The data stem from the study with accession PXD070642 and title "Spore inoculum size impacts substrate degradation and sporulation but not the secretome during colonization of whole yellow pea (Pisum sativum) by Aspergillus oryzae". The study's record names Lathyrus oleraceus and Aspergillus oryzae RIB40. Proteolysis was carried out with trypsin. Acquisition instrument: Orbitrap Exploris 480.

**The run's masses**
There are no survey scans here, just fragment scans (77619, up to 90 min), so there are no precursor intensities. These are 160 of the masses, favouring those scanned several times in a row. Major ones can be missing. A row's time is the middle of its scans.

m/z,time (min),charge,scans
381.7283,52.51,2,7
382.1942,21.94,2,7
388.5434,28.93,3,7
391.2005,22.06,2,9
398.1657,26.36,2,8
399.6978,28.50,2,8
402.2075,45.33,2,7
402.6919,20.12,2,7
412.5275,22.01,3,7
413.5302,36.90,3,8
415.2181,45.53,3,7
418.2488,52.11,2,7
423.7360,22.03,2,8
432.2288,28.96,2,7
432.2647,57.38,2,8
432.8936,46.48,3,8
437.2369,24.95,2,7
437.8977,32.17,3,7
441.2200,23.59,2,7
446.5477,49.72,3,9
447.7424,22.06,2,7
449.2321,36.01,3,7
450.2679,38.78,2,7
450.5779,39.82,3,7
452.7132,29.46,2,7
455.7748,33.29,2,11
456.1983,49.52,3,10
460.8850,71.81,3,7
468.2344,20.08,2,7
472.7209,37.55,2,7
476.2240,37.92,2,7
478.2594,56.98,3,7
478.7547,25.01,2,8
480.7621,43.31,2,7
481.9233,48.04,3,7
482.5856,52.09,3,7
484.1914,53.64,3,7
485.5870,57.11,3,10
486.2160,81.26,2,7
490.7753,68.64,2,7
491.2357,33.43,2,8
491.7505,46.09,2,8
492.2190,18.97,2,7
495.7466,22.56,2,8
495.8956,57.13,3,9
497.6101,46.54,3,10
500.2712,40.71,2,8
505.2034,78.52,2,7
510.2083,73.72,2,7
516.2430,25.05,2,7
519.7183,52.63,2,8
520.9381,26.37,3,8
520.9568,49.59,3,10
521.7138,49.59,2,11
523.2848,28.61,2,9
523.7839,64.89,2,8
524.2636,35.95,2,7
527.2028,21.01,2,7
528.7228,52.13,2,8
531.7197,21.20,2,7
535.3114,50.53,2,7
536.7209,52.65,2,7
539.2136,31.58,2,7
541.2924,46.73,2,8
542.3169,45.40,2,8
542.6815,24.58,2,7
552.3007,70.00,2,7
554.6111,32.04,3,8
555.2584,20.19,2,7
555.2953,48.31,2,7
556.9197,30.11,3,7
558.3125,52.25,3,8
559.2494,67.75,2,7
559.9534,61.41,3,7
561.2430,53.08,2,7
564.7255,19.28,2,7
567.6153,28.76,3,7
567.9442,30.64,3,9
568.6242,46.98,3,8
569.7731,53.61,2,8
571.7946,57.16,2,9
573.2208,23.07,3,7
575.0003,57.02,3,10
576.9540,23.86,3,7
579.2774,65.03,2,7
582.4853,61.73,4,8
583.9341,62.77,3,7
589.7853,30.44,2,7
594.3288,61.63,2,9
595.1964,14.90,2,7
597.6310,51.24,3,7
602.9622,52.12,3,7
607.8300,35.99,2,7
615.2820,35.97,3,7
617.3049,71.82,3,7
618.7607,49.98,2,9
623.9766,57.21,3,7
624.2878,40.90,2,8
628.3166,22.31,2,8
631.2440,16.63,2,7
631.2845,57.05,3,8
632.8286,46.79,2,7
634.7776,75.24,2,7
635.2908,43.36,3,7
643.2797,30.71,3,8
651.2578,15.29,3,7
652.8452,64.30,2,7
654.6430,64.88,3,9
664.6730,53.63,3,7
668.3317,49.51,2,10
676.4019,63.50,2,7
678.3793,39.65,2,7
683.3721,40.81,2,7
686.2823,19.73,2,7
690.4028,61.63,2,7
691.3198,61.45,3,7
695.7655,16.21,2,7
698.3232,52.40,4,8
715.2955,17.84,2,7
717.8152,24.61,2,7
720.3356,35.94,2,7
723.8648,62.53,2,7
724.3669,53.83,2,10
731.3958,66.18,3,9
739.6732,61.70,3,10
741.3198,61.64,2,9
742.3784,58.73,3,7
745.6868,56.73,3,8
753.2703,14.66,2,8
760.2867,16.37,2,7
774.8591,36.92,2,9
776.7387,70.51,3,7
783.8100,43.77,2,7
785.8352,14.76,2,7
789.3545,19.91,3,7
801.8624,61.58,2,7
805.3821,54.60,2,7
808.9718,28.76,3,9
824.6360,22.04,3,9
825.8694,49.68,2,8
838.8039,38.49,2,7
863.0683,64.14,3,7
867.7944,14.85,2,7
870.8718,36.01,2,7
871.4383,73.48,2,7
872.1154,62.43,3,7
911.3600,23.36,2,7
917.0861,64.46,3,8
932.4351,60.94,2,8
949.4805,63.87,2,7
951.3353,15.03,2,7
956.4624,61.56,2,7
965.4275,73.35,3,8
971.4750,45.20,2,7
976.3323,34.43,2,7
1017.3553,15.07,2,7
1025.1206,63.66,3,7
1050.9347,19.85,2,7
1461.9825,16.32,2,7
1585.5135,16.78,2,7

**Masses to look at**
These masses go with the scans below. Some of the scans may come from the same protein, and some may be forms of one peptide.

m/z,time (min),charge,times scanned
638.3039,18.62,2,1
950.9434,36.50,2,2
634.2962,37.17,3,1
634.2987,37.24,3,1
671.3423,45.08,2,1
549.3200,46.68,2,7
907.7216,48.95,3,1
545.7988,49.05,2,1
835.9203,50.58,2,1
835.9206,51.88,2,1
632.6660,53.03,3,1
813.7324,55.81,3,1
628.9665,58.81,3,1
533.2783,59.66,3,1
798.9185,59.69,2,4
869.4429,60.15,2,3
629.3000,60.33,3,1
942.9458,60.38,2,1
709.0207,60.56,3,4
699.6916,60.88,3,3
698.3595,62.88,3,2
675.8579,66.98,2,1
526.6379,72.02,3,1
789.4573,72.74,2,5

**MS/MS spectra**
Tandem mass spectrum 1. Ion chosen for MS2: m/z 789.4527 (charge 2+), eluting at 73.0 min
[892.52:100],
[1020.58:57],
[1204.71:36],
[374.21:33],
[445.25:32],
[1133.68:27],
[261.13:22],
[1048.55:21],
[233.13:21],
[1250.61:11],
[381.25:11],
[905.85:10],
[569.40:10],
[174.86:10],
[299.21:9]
Sequence: M(+15.99)ILAIQPPEAILPR
Assignment confidence: high
Not ruled out: none in contention
Ion assignments:
233.13: a2
261.13: b2
374.21: b3
381.25: b4-CH4SO
445.25: b4
892.52: y8
1020.58: y9
1133.68: y10
1204.71: y11

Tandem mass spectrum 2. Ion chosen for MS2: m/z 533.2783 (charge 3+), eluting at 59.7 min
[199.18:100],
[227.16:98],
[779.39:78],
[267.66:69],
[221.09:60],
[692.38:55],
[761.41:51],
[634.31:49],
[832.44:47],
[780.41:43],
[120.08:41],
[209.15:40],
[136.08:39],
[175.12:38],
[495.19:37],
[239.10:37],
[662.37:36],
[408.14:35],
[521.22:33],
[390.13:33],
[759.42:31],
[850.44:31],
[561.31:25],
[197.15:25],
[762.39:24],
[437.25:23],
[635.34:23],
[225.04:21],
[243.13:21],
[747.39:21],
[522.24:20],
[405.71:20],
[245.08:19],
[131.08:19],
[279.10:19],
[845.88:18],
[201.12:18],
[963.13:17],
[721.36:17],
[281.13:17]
Sequence: LLEYDIASGTPVYR via the M+1 peak
Assignment confidence: very high
Not ruled out: none in contention
Ion assignments:
136.08: immonium Y
175.12: y1
199.18: a2
243.13: internal-LE
267.66: y4++
279.10: internal-YD
437.25: y3
521.22: internal-LEYD
634.31: b5
692.38: y6
747.39: b6
832.44: y8-H2O
850.44: y8

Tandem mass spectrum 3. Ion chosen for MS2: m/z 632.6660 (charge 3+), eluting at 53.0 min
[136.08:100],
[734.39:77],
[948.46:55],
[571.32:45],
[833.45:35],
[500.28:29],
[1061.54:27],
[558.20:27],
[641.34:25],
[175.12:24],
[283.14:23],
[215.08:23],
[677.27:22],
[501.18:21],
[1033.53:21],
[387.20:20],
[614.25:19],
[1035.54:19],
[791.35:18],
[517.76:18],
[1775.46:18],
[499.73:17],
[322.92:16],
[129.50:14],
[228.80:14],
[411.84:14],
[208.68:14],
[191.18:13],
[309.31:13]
Sequence: RTAPNTYSGIVYALPDR via the M+2 peak
Assignment confidence: very high
Not ruled out: none in contention
Ion assignments:
136.08: immonium Y
175.12: y1
283.14: internal-APN
387.20: y3
500.28: y4
571.32: y5
641.34: b6
734.39: y6
833.45: y7
948.46: b9
1061.54: b10

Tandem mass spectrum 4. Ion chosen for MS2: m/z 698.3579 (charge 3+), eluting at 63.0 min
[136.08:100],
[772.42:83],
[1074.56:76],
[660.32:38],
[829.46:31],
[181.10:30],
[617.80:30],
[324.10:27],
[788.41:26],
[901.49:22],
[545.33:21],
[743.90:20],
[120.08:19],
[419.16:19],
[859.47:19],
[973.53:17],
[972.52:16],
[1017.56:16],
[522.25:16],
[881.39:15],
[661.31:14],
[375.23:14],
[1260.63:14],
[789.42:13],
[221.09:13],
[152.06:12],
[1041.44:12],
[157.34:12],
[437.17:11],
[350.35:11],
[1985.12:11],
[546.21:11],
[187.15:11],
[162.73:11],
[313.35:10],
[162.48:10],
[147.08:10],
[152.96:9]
Sequence: YGDTIGGIGSSIAIKPDSWR
Assignment confidence: high
Not ruled out: none in contention
Ion assignments:
136.08: immonium Y
221.09: b2
419.16: b4-H2O
437.17: b4
743.90: y14++
772.42: y15++
788.41: y6
901.49: y7
Probable co-eluting peptide: YC(+57.02)GGTWQGIIDK, 2+, precursor 699.33. Ions: b2 324.10, y3 375.23, y5 545.33, y7 859.47, y10 1074.56

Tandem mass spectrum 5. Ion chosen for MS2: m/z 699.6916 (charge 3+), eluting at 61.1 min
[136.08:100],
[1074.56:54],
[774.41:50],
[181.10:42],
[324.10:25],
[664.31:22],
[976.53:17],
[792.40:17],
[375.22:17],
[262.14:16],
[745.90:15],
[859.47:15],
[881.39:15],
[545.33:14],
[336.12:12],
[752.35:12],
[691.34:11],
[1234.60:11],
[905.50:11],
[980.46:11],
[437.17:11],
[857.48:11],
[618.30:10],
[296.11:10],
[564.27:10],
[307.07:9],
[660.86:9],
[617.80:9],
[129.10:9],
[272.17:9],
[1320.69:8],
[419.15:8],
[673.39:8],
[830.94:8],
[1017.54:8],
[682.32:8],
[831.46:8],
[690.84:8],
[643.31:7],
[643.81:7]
Sequence: YGDTIGGIGSSIAIKPDSW(+3.99)R
Assignment confidence: very low
Not ruled out: none in contention
Ion assignments:
136.08: immonium Y
336.12: b3
419.15: b4-H2O
437.17: b4
660.86: y12++
664.31: b7
745.90: y14++
774.41: y15++
792.40: y6
905.50: y7
976.53: y8
1320.69: y12

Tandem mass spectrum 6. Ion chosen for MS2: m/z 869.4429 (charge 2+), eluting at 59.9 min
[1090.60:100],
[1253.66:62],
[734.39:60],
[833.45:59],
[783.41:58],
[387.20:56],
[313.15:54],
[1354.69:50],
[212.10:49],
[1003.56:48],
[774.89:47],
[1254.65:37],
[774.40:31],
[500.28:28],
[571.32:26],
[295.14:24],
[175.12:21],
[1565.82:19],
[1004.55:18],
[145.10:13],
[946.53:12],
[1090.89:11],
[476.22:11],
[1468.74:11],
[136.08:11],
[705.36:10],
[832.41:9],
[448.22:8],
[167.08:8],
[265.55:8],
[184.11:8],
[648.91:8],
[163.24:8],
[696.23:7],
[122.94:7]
Sequence: TAPNTYSGIVYALPDR
Assignment confidence: very high
Not ruled out: none in contention
Ion assignments:
136.08: immonium Y
145.10: a2
175.12: y1
184.11: internal-PN-CO
212.10: internal-PN
295.14: internal-PNT-H2O
313.15: internal-PNT
387.20: y3
476.22: internal-PNTY
500.28: y4
571.32: y5
734.39: y6
774.40: y14-H2O++
774.89: y14-NH3++
783.41: y14++
833.45: y7
946.53: y8
1003.56: y9
1090.60: y10
1253.66: y11
1354.69: y12
1468.74: y13
1565.82: y14

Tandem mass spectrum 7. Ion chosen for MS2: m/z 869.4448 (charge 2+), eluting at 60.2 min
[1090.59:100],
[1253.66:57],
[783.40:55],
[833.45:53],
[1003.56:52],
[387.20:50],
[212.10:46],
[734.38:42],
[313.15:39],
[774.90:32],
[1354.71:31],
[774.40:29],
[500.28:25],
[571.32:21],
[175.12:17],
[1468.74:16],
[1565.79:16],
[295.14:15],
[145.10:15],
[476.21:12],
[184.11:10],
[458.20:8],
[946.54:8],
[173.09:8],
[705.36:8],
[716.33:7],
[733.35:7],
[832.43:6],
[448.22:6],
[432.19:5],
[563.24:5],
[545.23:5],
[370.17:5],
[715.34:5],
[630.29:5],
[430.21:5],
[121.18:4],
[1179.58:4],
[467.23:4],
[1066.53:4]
Same precursor as scan 6 and at about the same time. Recurring here: that scan's y8, y9, y10, y11, y12, y13, y14 and y14++.
Sequence: TAPNTYSGIVYALPDR
Assignment confidence: very high
Not ruled out: none in contention
Ion assignments:
145.10: a2
173.09: b2
175.12: y1
184.11: internal-PN-CO
212.10: internal-PN
295.14: internal-PNT-H2O
313.15: internal-PNT
370.17: y3-NH3
387.20: y3
467.23: b5-H2O
476.21: internal-PNTY
500.28: y4
563.24: internal-PNTYS
571.32: y5
630.29: b6-H2O
734.38: y6
774.40: y14-H2O++
774.90: y14-NH3++
783.40: y14++
833.45: y7
946.54: y8
1003.56: y9
1090.59: y10
1253.66: y11
1354.71: y12
1468.74: y13
1565.79: y14

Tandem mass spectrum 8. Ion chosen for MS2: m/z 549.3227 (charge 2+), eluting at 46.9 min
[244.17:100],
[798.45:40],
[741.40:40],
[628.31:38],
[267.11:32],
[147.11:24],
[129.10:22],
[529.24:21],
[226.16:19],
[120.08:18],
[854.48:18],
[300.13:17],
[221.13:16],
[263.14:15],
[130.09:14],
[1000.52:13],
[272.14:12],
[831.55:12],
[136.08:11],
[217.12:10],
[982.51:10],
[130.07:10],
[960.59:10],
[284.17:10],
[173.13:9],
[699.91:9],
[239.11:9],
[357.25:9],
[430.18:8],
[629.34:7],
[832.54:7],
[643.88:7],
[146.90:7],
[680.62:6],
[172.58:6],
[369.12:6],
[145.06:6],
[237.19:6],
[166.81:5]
Sequence: HEYVVLLPK
Assignment confidence: very high
Not ruled out: none in contention
Ion assignments:
129.10: y1-H2O
130.09: y1-NH3
136.08: immonium Y
147.11: y1
226.16: y2-H2O
239.11: a2
244.17: y2
263.14: internal-YV
267.11: b2
357.25: y3
430.18: b3
529.24: b4
628.31: b5
741.40: b6
831.55: y7
854.48: b7
960.59: y8

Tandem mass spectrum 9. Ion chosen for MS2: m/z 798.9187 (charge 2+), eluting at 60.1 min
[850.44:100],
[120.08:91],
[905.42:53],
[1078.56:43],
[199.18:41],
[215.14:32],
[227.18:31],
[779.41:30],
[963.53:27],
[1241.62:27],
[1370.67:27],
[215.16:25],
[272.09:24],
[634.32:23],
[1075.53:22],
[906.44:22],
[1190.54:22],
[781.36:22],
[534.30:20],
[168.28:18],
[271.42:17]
Sequence: LLEYDIASGTPVYR
Assignment confidence: very high
Not ruled out: none in contention
Ion assignments:
199.18: a2
227.18: b2
534.30: y4
634.32: b5
779.41: y7
850.44: y8
963.53: y9
1078.56: y10
1241.62: y11
1370.67: y12

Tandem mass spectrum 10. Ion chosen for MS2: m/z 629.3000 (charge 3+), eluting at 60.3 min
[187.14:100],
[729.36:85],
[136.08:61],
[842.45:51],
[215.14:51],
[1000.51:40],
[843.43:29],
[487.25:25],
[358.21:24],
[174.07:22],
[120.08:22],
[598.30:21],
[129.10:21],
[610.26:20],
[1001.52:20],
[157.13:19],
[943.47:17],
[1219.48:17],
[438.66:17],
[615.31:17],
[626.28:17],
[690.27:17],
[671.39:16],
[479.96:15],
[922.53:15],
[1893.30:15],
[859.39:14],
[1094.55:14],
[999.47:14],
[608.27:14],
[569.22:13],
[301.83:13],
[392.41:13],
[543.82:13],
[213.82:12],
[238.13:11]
Sequence: TLYTM(+15.99)MQSALNQEGGPK via the M+1 peak
Assignment confidence: very high
Not ruled out: none in contention
Ion assignments:
129.10: y1-H2O
136.08: immonium Y
187.14: a2
215.14: b2
358.21: y4
487.25: y5
608.27: b5-H2O
615.31: y6
626.28: b5
729.36: y7
842.45: y8
1000.51: y10

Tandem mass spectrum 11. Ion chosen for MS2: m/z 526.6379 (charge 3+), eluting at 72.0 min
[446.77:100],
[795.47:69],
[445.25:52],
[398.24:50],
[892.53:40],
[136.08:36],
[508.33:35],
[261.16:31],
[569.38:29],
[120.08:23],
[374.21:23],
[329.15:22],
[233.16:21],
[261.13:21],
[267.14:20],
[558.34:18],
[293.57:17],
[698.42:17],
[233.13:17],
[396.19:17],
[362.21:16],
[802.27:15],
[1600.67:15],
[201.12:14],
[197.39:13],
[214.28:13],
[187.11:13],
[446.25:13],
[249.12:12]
Same neutral mass as scan 1, in a different charge state. Shared peaks include scan 1's b2, b3, b4 and y8.
Sequence: M(+15.99)ILAIQPPEAILPR
Assignment confidence: very high
Not ruled out: none in contention
Ion assignments:
233.13: a2
261.13: b2
374.21: b3
398.24: y7++
445.25: b4
446.77: y8++
558.34: b5
569.38: y5
698.42: y6
795.47: y7
892.53: y8

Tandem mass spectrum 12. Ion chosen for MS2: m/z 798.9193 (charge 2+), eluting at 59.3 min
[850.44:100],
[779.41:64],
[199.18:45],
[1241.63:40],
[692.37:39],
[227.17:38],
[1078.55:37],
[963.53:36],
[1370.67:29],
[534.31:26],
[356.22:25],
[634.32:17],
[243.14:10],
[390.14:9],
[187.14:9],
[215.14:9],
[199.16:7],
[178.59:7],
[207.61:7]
Same precursor as scan 9. Recurring here: scan 9's b5, y4, y7, y8, y9, y10, y11 and y12.
Sequence: LLEYDIASGTPVYR
Assignment confidence: very high
Not ruled out: none in contention
Ion assignments:
199.18: a2
215.14: internal-LE-CO
227.17: b2
243.14: internal-LE
356.22: b3
534.31: y4
634.32: b5
692.37: y6
779.41: y7
850.44: y8
963.53: y9
1078.55: y10
1241.63: y11
1370.67: y12

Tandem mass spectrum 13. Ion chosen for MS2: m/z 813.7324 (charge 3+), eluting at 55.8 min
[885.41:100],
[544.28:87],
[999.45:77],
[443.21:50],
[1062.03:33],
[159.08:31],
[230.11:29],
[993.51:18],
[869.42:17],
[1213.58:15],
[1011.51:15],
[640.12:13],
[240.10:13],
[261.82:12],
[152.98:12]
Sequence: SAASPPVYNPELTINPEDPQSGR
Assignment confidence: high
Not ruled out: none in contention
Ion assignments:
159.08: b2
230.11: b3
443.21: y8++
544.28: y5
869.42: b9-H2O
885.41: y8
999.45: y9
1062.03: y19++
1213.58: y11

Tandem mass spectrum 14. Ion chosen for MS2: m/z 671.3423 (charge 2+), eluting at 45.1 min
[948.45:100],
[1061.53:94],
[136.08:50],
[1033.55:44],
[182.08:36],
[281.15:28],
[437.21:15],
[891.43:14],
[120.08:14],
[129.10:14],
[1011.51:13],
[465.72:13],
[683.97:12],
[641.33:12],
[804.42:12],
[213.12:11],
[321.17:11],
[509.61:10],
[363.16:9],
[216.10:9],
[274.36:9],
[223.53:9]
Sequence: RTAPNTYSGIVY
Assignment confidence: high
Not ruled out: none in contention
Ion assignments:
136.08: immonium Y
182.08: y1
216.10: internal-NT
281.15: y2
321.17: b6++
437.21: b8-H2O++
465.72: b9-H2O++
641.33: b6
891.43: b8
948.45: b9
1033.55: a10
1061.53: b10

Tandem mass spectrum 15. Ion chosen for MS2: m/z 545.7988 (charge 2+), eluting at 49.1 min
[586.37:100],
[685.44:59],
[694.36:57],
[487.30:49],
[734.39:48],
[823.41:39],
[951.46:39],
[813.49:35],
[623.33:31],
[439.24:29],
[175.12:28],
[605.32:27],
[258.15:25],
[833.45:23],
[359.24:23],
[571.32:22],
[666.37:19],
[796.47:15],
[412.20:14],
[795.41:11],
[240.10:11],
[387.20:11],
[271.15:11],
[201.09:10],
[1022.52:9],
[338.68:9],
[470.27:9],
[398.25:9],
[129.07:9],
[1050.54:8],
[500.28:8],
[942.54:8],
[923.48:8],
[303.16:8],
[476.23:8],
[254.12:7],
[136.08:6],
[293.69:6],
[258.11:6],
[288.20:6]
Relative to scan 6, the neutral mass is about 647.29 Da lighter. Shared peaks include scan 6's y1, y3, y4, y5, y6 and y7.
Sequence: SGIVYALPDR
Assignment confidence: very high
Not ruled out: none in contention
Ion assignments:
136.08: immonium Y
175.12: y1
258.15: b3
387.20: y3
500.28: y4
571.32: y5
734.39: y6
833.45: y7

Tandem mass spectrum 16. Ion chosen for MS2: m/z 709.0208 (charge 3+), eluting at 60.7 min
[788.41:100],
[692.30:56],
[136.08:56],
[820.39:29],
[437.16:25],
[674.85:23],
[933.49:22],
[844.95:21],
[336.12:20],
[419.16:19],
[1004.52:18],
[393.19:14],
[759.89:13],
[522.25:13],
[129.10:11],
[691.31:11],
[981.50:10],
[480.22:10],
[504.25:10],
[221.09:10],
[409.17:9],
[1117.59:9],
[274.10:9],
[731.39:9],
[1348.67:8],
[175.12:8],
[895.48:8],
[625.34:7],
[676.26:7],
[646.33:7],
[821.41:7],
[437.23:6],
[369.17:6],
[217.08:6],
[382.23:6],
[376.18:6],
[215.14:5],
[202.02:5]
Relative to scan 4, this peptide measures about 31.99 Da heavier. Recurring here: that scan's b2 and b4. Shifted by that mass, divided by the ion's charge: that scan's y6 to 820.39, y7 to 933.49, y14++ to 759.89, y15++ to 788.41.
Sequence: YGDTIGGIGSSIAIKPDSW(+31.99)R
Assignment confidence: high
Not ruled out: none in contention
Ion assignments:
136.08: immonium Y
175.12: y1
215.14: internal-TI
217.08: internal-DT
221.09: b2
274.10: internal-GDT
336.12: b3
393.19: y2
409.17: a4
419.16: b4-H2O
437.16: b4
480.22: y3
646.33: y11++
674.85: y12++
692.30: y5
731.39: y13++
759.89: y14++
788.41: y15++
820.39: y6
844.95: y16++
895.48: y17++
933.49: y7
981.50: y19++
1004.52: y8
1117.59: y9
1348.67: y12

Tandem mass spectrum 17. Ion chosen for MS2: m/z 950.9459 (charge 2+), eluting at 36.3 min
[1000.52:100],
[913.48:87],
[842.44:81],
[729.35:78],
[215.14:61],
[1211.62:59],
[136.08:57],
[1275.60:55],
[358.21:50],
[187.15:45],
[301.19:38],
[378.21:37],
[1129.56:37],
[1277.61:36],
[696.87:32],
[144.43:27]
Sequence: TLYTM(+15.99)M(+15.99)QSALNQEGGPK
Assignment confidence: very high
Not ruled out: none in contention
Ion assignments:
136.08: immonium Y
187.15: a2
215.14: b2
301.19: y3
358.21: y4
378.21: b3
729.35: y7
842.44: y8
913.48: y9
1000.52: y10
1275.60: y12

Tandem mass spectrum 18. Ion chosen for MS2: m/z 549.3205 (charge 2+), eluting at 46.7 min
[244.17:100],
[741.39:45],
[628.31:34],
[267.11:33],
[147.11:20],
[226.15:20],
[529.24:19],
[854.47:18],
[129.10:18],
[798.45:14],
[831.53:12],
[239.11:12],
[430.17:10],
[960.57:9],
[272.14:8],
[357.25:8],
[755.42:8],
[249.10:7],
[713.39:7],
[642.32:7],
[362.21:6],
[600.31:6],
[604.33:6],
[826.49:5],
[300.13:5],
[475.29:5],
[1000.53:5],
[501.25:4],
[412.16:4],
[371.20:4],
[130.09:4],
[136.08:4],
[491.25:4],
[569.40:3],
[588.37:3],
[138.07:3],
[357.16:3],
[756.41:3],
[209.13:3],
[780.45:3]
Same precursor as scan 8 and at about the same time. Recurring here: scan 8's b5, b6, b7, y1, y2, y3, y7 and y8.
Sequence: HEYVVLLPK
Assignment confidence: very high
Not ruled out: none in contention
Ion assignments:
129.10: y1-H2O
130.09: y1-NH3
136.08: immonium Y
147.11: y1
226.15: y2-H2O
239.11: a2
244.17: y2
249.10: b2-H2O
267.11: b2
357.25: y3
362.21: internal-YVV
371.20: b6++
412.16: b3-H2O
430.17: b3
475.29: internal-YVVL
491.25: internal-EYVV
529.24: b4
569.40: y5
600.31: a5
628.31: b5
741.39: b6
826.49: a7
831.53: y7
854.47: b7
960.57: y8

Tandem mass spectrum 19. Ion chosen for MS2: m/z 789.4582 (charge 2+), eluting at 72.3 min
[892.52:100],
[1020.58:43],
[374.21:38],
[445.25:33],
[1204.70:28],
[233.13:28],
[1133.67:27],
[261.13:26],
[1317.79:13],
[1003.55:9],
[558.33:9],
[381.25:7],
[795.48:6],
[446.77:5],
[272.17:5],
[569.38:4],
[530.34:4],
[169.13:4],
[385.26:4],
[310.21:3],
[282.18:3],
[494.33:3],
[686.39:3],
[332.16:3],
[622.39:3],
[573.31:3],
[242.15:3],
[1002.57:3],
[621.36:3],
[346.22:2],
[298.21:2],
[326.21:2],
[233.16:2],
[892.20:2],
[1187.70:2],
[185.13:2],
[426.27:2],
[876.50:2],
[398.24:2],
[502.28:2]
Same neutral mass as scan 11, at another charge and at about the same time. The peaks in common include that scan's b3, b4, b5, y5, y7, y7++, y8 and y8++.
Sequence: M(+15.99)ILAIQPPEAILPR
Assignment confidence: very high
Not ruled out: none in contention
Ion assignments:
185.13: internal-LA
233.13: a2
242.15: internal-IQ
261.13: b2
272.17: y2
298.21: internal-ILA
310.21: b3-CH4SO
346.22: a3
374.21: b3
381.25: b4-CH4SO
385.26: y3
398.24: y7++
426.27: internal-LAIQ
445.25: b4
446.77: y8++
494.33: b5-CH4SO
502.28: y9-NH3++
558.33: b5
569.38: y5
621.36: internal-PPEAIL
622.39: b6-CH4SO
686.39: b6
795.48: y7
892.52: y8
1002.57: y9-H2O
1003.55: y9-NH3
1020.58: y9
1133.67: y10
1204.70: y11
1317.79: y12

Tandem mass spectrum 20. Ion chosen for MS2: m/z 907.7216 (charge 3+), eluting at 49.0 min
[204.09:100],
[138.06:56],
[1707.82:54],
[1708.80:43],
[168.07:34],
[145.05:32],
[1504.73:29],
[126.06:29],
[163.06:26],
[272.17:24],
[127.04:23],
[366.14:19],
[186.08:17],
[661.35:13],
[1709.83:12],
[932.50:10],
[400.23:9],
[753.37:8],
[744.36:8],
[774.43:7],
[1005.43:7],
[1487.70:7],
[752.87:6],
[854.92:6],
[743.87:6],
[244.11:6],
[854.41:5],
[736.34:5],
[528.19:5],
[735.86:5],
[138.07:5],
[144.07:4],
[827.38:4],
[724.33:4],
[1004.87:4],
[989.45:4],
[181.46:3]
Sequence: GWNTN(+1216.42)GTLNFQPR
Assignment confidence: high
Not ruled out: none in contention
Ion assignments:
138.06: oxonium HexNAc fragment
144.07: oxonium HexNAc fragment
168.07: oxonium HexNAc-2H2O
186.08: oxonium HexNAc-H2O
204.09: oxonium HexNAc
244.11: b2
272.17: y2
366.14: oxonium HexHexNAc
400.23: y3
528.19: oxonium Hex2HexNAc
661.35: y5
752.87: Y0++
753.37: Y0++ isotope
774.43: y6
827.38: b8-NH3
854.41: Y1++
854.92: Y1++ isotope
932.50: y8
1504.73: Y0
1707.82: Y1

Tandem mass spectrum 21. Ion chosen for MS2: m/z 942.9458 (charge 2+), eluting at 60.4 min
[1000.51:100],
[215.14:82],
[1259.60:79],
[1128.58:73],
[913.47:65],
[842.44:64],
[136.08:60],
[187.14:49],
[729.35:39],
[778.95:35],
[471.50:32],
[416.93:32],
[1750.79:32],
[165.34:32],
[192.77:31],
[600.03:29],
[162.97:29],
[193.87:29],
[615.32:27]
Against scan 17, the neutral mass is about 16.00 Da lighter. The peaks in common include scan 17's b2, y7, y8, y9 and y10. Shifted by that mass: scan 17's y12 to 1259.60.
Sequence: TLYTM(+15.99)MQSALNQEGGPK
Assignment confidence: very high
Not ruled out: none in contention
Ion assignments:
136.08: immonium Y
187.14: a2
215.14: b2
615.32: y6
729.35: y7
842.44: y8
913.47: y9
1000.51: y10
1128.58: y11
1259.60: y12

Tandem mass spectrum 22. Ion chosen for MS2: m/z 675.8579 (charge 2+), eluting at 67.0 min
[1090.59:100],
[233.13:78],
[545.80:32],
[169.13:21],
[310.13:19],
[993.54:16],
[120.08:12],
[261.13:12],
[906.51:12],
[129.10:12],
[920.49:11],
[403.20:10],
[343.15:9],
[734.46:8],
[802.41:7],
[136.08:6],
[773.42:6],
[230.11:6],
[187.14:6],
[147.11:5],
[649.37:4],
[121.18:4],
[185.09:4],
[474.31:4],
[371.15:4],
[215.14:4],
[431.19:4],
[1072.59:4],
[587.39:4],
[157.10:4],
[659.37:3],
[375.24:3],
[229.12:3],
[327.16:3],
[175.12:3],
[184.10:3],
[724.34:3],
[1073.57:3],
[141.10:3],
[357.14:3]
Sequence: M(+15.99)LPSGDFLVLSR
Assignment confidence: very high
Not ruled out: none in contention
Ion assignments:
120.08: immonium F
157.10: internal-PS-CO
175.12: y1
185.09: internal-PS
233.13: a2
261.13: b2
357.14: internal-PSGD
375.24: y3
474.31: y4
545.80: y10++
587.39: y5
734.46: y6
906.51: y8
993.54: y9
1072.59: y10-H2O
1073.57: y10-NH3
1090.59: y10

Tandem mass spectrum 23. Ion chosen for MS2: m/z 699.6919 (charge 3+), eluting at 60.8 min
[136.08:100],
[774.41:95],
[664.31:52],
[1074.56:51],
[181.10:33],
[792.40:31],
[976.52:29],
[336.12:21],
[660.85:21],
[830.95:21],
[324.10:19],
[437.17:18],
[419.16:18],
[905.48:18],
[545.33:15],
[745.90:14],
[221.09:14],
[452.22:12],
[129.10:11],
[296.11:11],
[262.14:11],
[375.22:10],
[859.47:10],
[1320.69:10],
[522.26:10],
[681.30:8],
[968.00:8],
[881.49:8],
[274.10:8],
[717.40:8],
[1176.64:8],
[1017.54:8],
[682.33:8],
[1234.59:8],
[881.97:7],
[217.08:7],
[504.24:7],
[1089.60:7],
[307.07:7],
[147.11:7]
Compared with scan 4, the neutral mass is about 4.00 Da heavier. The peaks in common include scan 4's b2 and b4. Moved by the same mass, divided by the ion's charge: scan 4's y6 to 792.40, y7 to 905.48, y14++ to 745.90, y15++ to 774.41.
Sequence: YGDTIGGIGSSIAIKPDSW(+3.99)R
Assignment confidence: high
Not ruled out: none in contention
Ion assignments:
136.08: immonium Y
217.08: internal-DT
221.09: b2
274.10: internal-GDT
336.12: b3
419.16: b4-H2O
437.17: b4
452.22: y3
660.85: y12++
745.90: y14++
774.41: y15++
792.40: y6
830.95: y16++
905.48: y7
976.52: y8
1089.60: y9
1176.64: y10
1320.69: y12

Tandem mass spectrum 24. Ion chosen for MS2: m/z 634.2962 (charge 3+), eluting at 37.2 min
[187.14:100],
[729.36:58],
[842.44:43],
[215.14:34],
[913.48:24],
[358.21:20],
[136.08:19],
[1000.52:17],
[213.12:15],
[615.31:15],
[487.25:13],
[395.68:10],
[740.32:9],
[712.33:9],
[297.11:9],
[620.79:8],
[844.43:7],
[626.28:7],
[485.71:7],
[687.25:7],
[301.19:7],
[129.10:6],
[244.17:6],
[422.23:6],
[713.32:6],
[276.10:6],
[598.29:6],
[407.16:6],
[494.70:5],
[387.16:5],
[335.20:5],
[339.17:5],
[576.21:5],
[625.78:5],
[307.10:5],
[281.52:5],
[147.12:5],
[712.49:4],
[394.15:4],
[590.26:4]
Same neutral mass as scan 17, in a different charge state. The peaks in common include scan 17's b2, y3, y4, y7, y8, y9 and y10.
Sequence: TLYTM(+15.99)M(+15.99)QSALNQEGGPK
Assignment confidence: very high
Not ruled out: none in contention
Ion assignments:
129.10: y1-H2O
136.08: immonium Y
147.12: y1
187.14: a2
215.14: b2
244.17: y2
276.10: internal-M(+15.99)Q
301.19: y3
358.21: y4
487.25: y5
598.29: y6-NH3
615.31: y6
626.28: b5
712.33: y7-NH3
729.36: y7
842.44: y8
913.48: y9
1000.52: y10

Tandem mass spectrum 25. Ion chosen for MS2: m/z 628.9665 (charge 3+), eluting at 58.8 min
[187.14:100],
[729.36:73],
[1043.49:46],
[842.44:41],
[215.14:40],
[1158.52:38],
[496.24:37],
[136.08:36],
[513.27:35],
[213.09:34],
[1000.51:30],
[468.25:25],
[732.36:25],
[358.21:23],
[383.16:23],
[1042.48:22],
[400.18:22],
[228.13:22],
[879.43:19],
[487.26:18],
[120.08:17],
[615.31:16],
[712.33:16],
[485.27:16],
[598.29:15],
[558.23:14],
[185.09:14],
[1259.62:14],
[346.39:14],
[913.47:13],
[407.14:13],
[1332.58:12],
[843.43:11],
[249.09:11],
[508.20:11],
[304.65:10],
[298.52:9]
The same neutral mass as scan 21, in a different charge state, but 2 min earlier. The peaks in common include scan 21's b2, y6, y7, y8, y9, y10 and y12.
Sequence: TLYTM(+15.99)MQSALNQEGGPK
Assignment confidence: moderate
Not ruled out: TLYTMM(+15.99)QSALNQEGGPK, very low
Positional isomers that this scan does not fully resolve.
Ion assignments (best match):
136.08: immonium Y
187.14: a2
215.14: b2
228.13: internal-LN
249.09: internal-TM(+15.99)
358.21: y4
407.14: internal-M(+15.99)MQ
487.26: y5
598.29: y6-NH3
615.31: y6
712.33: y7-NH3
729.36: y7
842.44: y8
913.47: y9
1000.51: y10
1259.62: y12

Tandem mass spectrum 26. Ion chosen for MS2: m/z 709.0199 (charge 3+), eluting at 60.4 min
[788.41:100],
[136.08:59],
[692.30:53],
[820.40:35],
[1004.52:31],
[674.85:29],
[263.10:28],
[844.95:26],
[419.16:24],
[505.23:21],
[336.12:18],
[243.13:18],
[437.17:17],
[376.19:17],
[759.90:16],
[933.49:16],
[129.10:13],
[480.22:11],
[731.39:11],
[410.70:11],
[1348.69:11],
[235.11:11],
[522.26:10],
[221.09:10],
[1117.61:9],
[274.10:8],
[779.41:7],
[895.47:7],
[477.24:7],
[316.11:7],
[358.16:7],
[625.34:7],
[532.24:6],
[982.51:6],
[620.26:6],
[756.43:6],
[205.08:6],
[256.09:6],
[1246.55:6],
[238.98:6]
The same precursor as scan 16 and at about the same time. The peaks in common include scan 16's y9, y12, y12++, y13++, y14++, y15++, y16++ and y17++.
Sequence: YGDTIGGIGSSIAIKPDSW(+31.99)R
Assignment confidence: high
Not ruled out: none in contention
Ion assignments:
136.08: immonium Y
221.09: b2
256.09: internal-GDT-H2O
274.10: internal-GDT
336.12: b3
410.70: y6++
419.16: b4-H2O
437.17: b4
480.22: y3
532.24: b5-H2O
674.85: y12++
692.30: y5
731.39: y13++
759.90: y14++
779.41: y15-H2O++
788.41: y15++
820.40: y6
844.95: y16++
895.47: y17++
933.49: y7
1004.52: y8
1117.61: y9
1348.69: y12

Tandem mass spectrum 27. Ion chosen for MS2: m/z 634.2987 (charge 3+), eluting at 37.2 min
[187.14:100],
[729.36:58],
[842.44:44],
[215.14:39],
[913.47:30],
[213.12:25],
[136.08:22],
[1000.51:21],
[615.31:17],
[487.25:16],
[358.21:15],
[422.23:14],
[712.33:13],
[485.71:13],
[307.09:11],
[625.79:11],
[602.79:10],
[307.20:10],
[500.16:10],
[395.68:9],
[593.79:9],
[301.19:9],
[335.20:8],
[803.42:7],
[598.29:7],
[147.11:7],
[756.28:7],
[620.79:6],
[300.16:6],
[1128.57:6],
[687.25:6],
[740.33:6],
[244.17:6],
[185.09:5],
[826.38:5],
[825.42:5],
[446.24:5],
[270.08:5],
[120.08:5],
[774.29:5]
The same neutral mass as scan 17, in a different charge state. Shared peaks include scan 17's b2, y3, y4, y7, y8, y9 and y10.
Sequence: TLYTM(+15.99)M(+15.99)QSALNQEGGPK
Assignment confidence: very high
Not ruled out: none in contention
Ion assignments:
136.08: immonium Y
147.11: y1
187.14: a2
215.14: b2
244.17: y2
301.19: y3
358.21: y4
487.25: y5
598.29: y6-NH3
615.31: y6
712.33: y7-NH3
729.36: y7
825.42: y8-NH3
842.44: y8
913.47: y9
1000.51: y10
1128.57: y11

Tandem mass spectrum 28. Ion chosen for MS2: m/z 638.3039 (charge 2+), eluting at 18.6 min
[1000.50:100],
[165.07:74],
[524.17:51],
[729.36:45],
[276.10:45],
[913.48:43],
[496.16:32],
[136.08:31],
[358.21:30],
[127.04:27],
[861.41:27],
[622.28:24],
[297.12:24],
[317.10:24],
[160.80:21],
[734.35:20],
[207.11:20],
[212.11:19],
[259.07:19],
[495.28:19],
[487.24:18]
Relative to scan 21, the neutral mass is about 609.28 Da lighter. Shared peaks include scan 21's y7, y9 and y10.
Sequence: M(+15.99)QSALNQEGGPK
Assignment confidence: high
Not ruled out: none in contention
Ion assignments:
212.11: b2-CH4SO
259.07: b2-NH3
276.10: b2
358.21: y4
487.24: y5
729.36: y7
913.48: y9
1000.50: y10

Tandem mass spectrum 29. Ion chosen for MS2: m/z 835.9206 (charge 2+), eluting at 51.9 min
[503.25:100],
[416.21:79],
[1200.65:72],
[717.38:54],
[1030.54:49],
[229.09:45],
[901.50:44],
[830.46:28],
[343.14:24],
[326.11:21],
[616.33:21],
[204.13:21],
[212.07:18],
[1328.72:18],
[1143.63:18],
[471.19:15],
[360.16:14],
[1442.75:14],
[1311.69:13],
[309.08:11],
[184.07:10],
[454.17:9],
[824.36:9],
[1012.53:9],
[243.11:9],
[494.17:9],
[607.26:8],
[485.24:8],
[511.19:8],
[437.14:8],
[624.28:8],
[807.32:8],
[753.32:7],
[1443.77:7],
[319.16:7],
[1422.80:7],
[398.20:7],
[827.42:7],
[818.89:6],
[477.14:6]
Sequence: NNNQGLEALTISPDGK
Assignment confidence: very high
Not ruled out: none in contention
Ion assignments:
204.13: y2
212.07: b2-NH3
229.09: b2
243.11: internal-NQ
319.16: y3
326.11: b3-NH3
343.14: b3
398.20: y4-H2O
416.21: y4
454.17: b4-NH3
471.19: b4
485.24: y5-H2O
503.25: y5
511.19: b5-NH3
616.33: y6
624.28: b6-NH3
717.38: y7
753.32: b7-NH3
824.36: b8-NH3
827.42: precursor-NH3++
830.46: y8
901.50: y9
1012.53: y10-H2O
1030.54: y10
1143.63: y11
1200.65: y12
1311.69: y13-NH3
1328.72: y13
1442.75: y14

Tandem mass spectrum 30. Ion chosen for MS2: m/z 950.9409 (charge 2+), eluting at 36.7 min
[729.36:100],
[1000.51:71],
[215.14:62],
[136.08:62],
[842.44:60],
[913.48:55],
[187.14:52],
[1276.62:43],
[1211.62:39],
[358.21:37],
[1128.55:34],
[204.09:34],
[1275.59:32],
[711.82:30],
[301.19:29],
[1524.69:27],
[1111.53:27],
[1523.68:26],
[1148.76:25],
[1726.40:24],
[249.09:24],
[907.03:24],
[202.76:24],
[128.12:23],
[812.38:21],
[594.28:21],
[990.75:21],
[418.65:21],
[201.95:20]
Same neutral mass as scan 24, in a different charge state. Shared peaks include that scan's b2, y3, y4, y7, y8, y9 and y10.
Sequence: TLYTM(+15.99)M(+15.99)QSALNQEGGPK
Assignment confidence: very high
Not ruled out: none in contention
Ion assignments:
136.08: immonium Y
187.14: a2
215.14: b2
249.09: internal-TM(+15.99)
301.19: y3
358.21: y4
711.82: y13++
729.36: y7
842.44: y8
913.48: y9
1000.51: y10
1111.53: y11-NH3
1128.55: y11
1275.59: y12
1523.68: y14
1524.69: y14 isotope

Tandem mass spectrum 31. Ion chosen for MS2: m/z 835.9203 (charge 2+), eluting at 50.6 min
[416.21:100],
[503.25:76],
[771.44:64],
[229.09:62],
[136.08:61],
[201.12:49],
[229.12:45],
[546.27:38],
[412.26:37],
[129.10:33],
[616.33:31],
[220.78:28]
The same precursor as scan 29. The peaks in common include scan 29's b2, y4, y5 and y6.
Sequence: NNNQGLEALTISPDGK
Assignment confidence: high
Not ruled out: none in contention
Ion assignments:
129.10: y1-H2O
201.12: internal-IS
229.09: b2
416.21: y4
503.25: y5
616.33: y6

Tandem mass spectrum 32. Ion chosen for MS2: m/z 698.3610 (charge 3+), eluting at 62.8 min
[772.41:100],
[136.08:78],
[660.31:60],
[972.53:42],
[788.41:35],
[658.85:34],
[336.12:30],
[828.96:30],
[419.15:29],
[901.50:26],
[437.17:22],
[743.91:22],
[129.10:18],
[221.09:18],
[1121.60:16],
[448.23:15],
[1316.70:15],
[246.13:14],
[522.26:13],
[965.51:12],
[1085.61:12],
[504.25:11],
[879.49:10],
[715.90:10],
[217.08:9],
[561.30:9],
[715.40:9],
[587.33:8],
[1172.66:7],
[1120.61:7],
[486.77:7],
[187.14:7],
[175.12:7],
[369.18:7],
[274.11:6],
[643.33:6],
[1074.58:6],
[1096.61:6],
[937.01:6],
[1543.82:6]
The same precursor as scan 4 and at about the same time. The peaks in common include scan 4's b2, b4, y6, y7, y14++ and y15++.
Sequence: YGDTIGGIGSSIAIKPDSWR
Assignment confidence: very high
Not ruled out: none in contention
Ion assignments:
136.08: immonium Y
175.12: y1
217.08: internal-DT
221.09: b2
274.11: internal-GDT
336.12: b3
419.15: b4-H2O
437.17: b4
448.23: y3
486.77: y8++
658.85: y12++
660.31: y5
715.40: y13++
715.90: y13++ isotope
743.91: y14++
772.41: y15++
788.41: y6
828.96: y16++
879.49: y17++
901.50: y7
965.51: y19++
972.53: y8
1085.61: y9
1316.70: y12
1543.82: y15

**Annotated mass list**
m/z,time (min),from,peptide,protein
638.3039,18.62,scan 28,M(+15.99)QSALNQEGGPK,"DNA, SC005 (Q2UQ90)"
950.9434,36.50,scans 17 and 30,TLYTM(+15.99)M(+15.99)QSALNQEGGPK,"DNA, SC005 (Q2UQ90)"
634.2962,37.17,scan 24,TLYTM(+15.99)M(+15.99)QSALNQEGGPK,"DNA, SC005 (Q2UQ90)"
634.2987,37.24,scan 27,TLYTM(+15.99)M(+15.99)QSALNQEGGPK,"DNA, SC005 (Q2UQ90)"
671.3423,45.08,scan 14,RTAPNTYSGIVY,"DNA, SC005 (Q2UQ90)"
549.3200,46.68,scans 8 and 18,HEYVVLLPK,"DNA, SC005 (Q2UQ90)"
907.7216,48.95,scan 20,GWNTN(+1216.42)GTLNFQPR,"DNA, SC005 (Q2UQ90)"
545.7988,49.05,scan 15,SGIVYALPDR,"DNA, SC005 (Q2UQ90)"
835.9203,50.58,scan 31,NNNQGLEALTISPDGK,"DNA, SC005 (Q2UQ90)"
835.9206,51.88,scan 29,NNNQGLEALTISPDGK,"DNA, SC005 (Q2UQ90)"
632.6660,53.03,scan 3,RTAPNTYSGIVYALPDR via the M+2 peak,"DNA, SC005 (Q2UQ90)"
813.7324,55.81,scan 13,SAASPPVYNPELTINPEDPQSGR,"DNA, SC005 (Q2UQ90)"
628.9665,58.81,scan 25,TLYTM(+15.99)MQSALNQEGGPK (site uncertain),"DNA, SC005 (Q2UQ90)"
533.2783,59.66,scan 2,LLEYDIASGTPVYR via the M+1 peak,"DNA, SC005 (Q2UQ90)"
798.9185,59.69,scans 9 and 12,LLEYDIASGTPVYR,"DNA, SC005 (Q2UQ90)"
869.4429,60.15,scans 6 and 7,TAPNTYSGIVYALPDR,"DNA, SC005 (Q2UQ90)"
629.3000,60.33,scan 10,TLYTM(+15.99)MQSALNQEGGPK via the M+1 peak,"DNA, SC005 (Q2UQ90)"
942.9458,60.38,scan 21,TLYTM(+15.99)MQSALNQEGGPK,"DNA, SC005 (Q2UQ90)"
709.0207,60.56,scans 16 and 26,YGDTIGGIGSSIAIKPDSW(+31.99)R,"DNA, SC005 (Q2UQ90)"
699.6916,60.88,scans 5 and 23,YGDTIGGIGSSIAIKPDSW(+3.99)R,"DNA, SC005 (Q2UQ90)"
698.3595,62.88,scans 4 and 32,YGDTIGGIGSSIAIKPDSWR,"DNA, SC005 (Q2UQ90)"
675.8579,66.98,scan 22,M(+15.99)LPSGDFLVLSR,"DNA, SC005 (Q2UQ90)"
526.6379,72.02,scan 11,M(+15.99)ILAIQPPEAILPR,"DNA, SC005 (Q2UQ90)"
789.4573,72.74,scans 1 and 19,M(+15.99)ILAIQPPEAILPR,"DNA, SC005 (Q2UQ90)"

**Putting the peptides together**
- Scans 1, 2, 3, 4, 6, 7, 8, 9, 10, 11, 12, 13, 14, 15, 16, 17, 18, 19, 20, 21, 22, 23, 24, 25, 26, 27, 28, 29, 30, 31 and 32: 14 peptides of DNA, SC005 (AO090005001347, Q2UQ90). These scans cover residues 89-138, 253-266, 274-329, 338-360 and 379-390 of its 544 residues. Scan 5 may belong here too.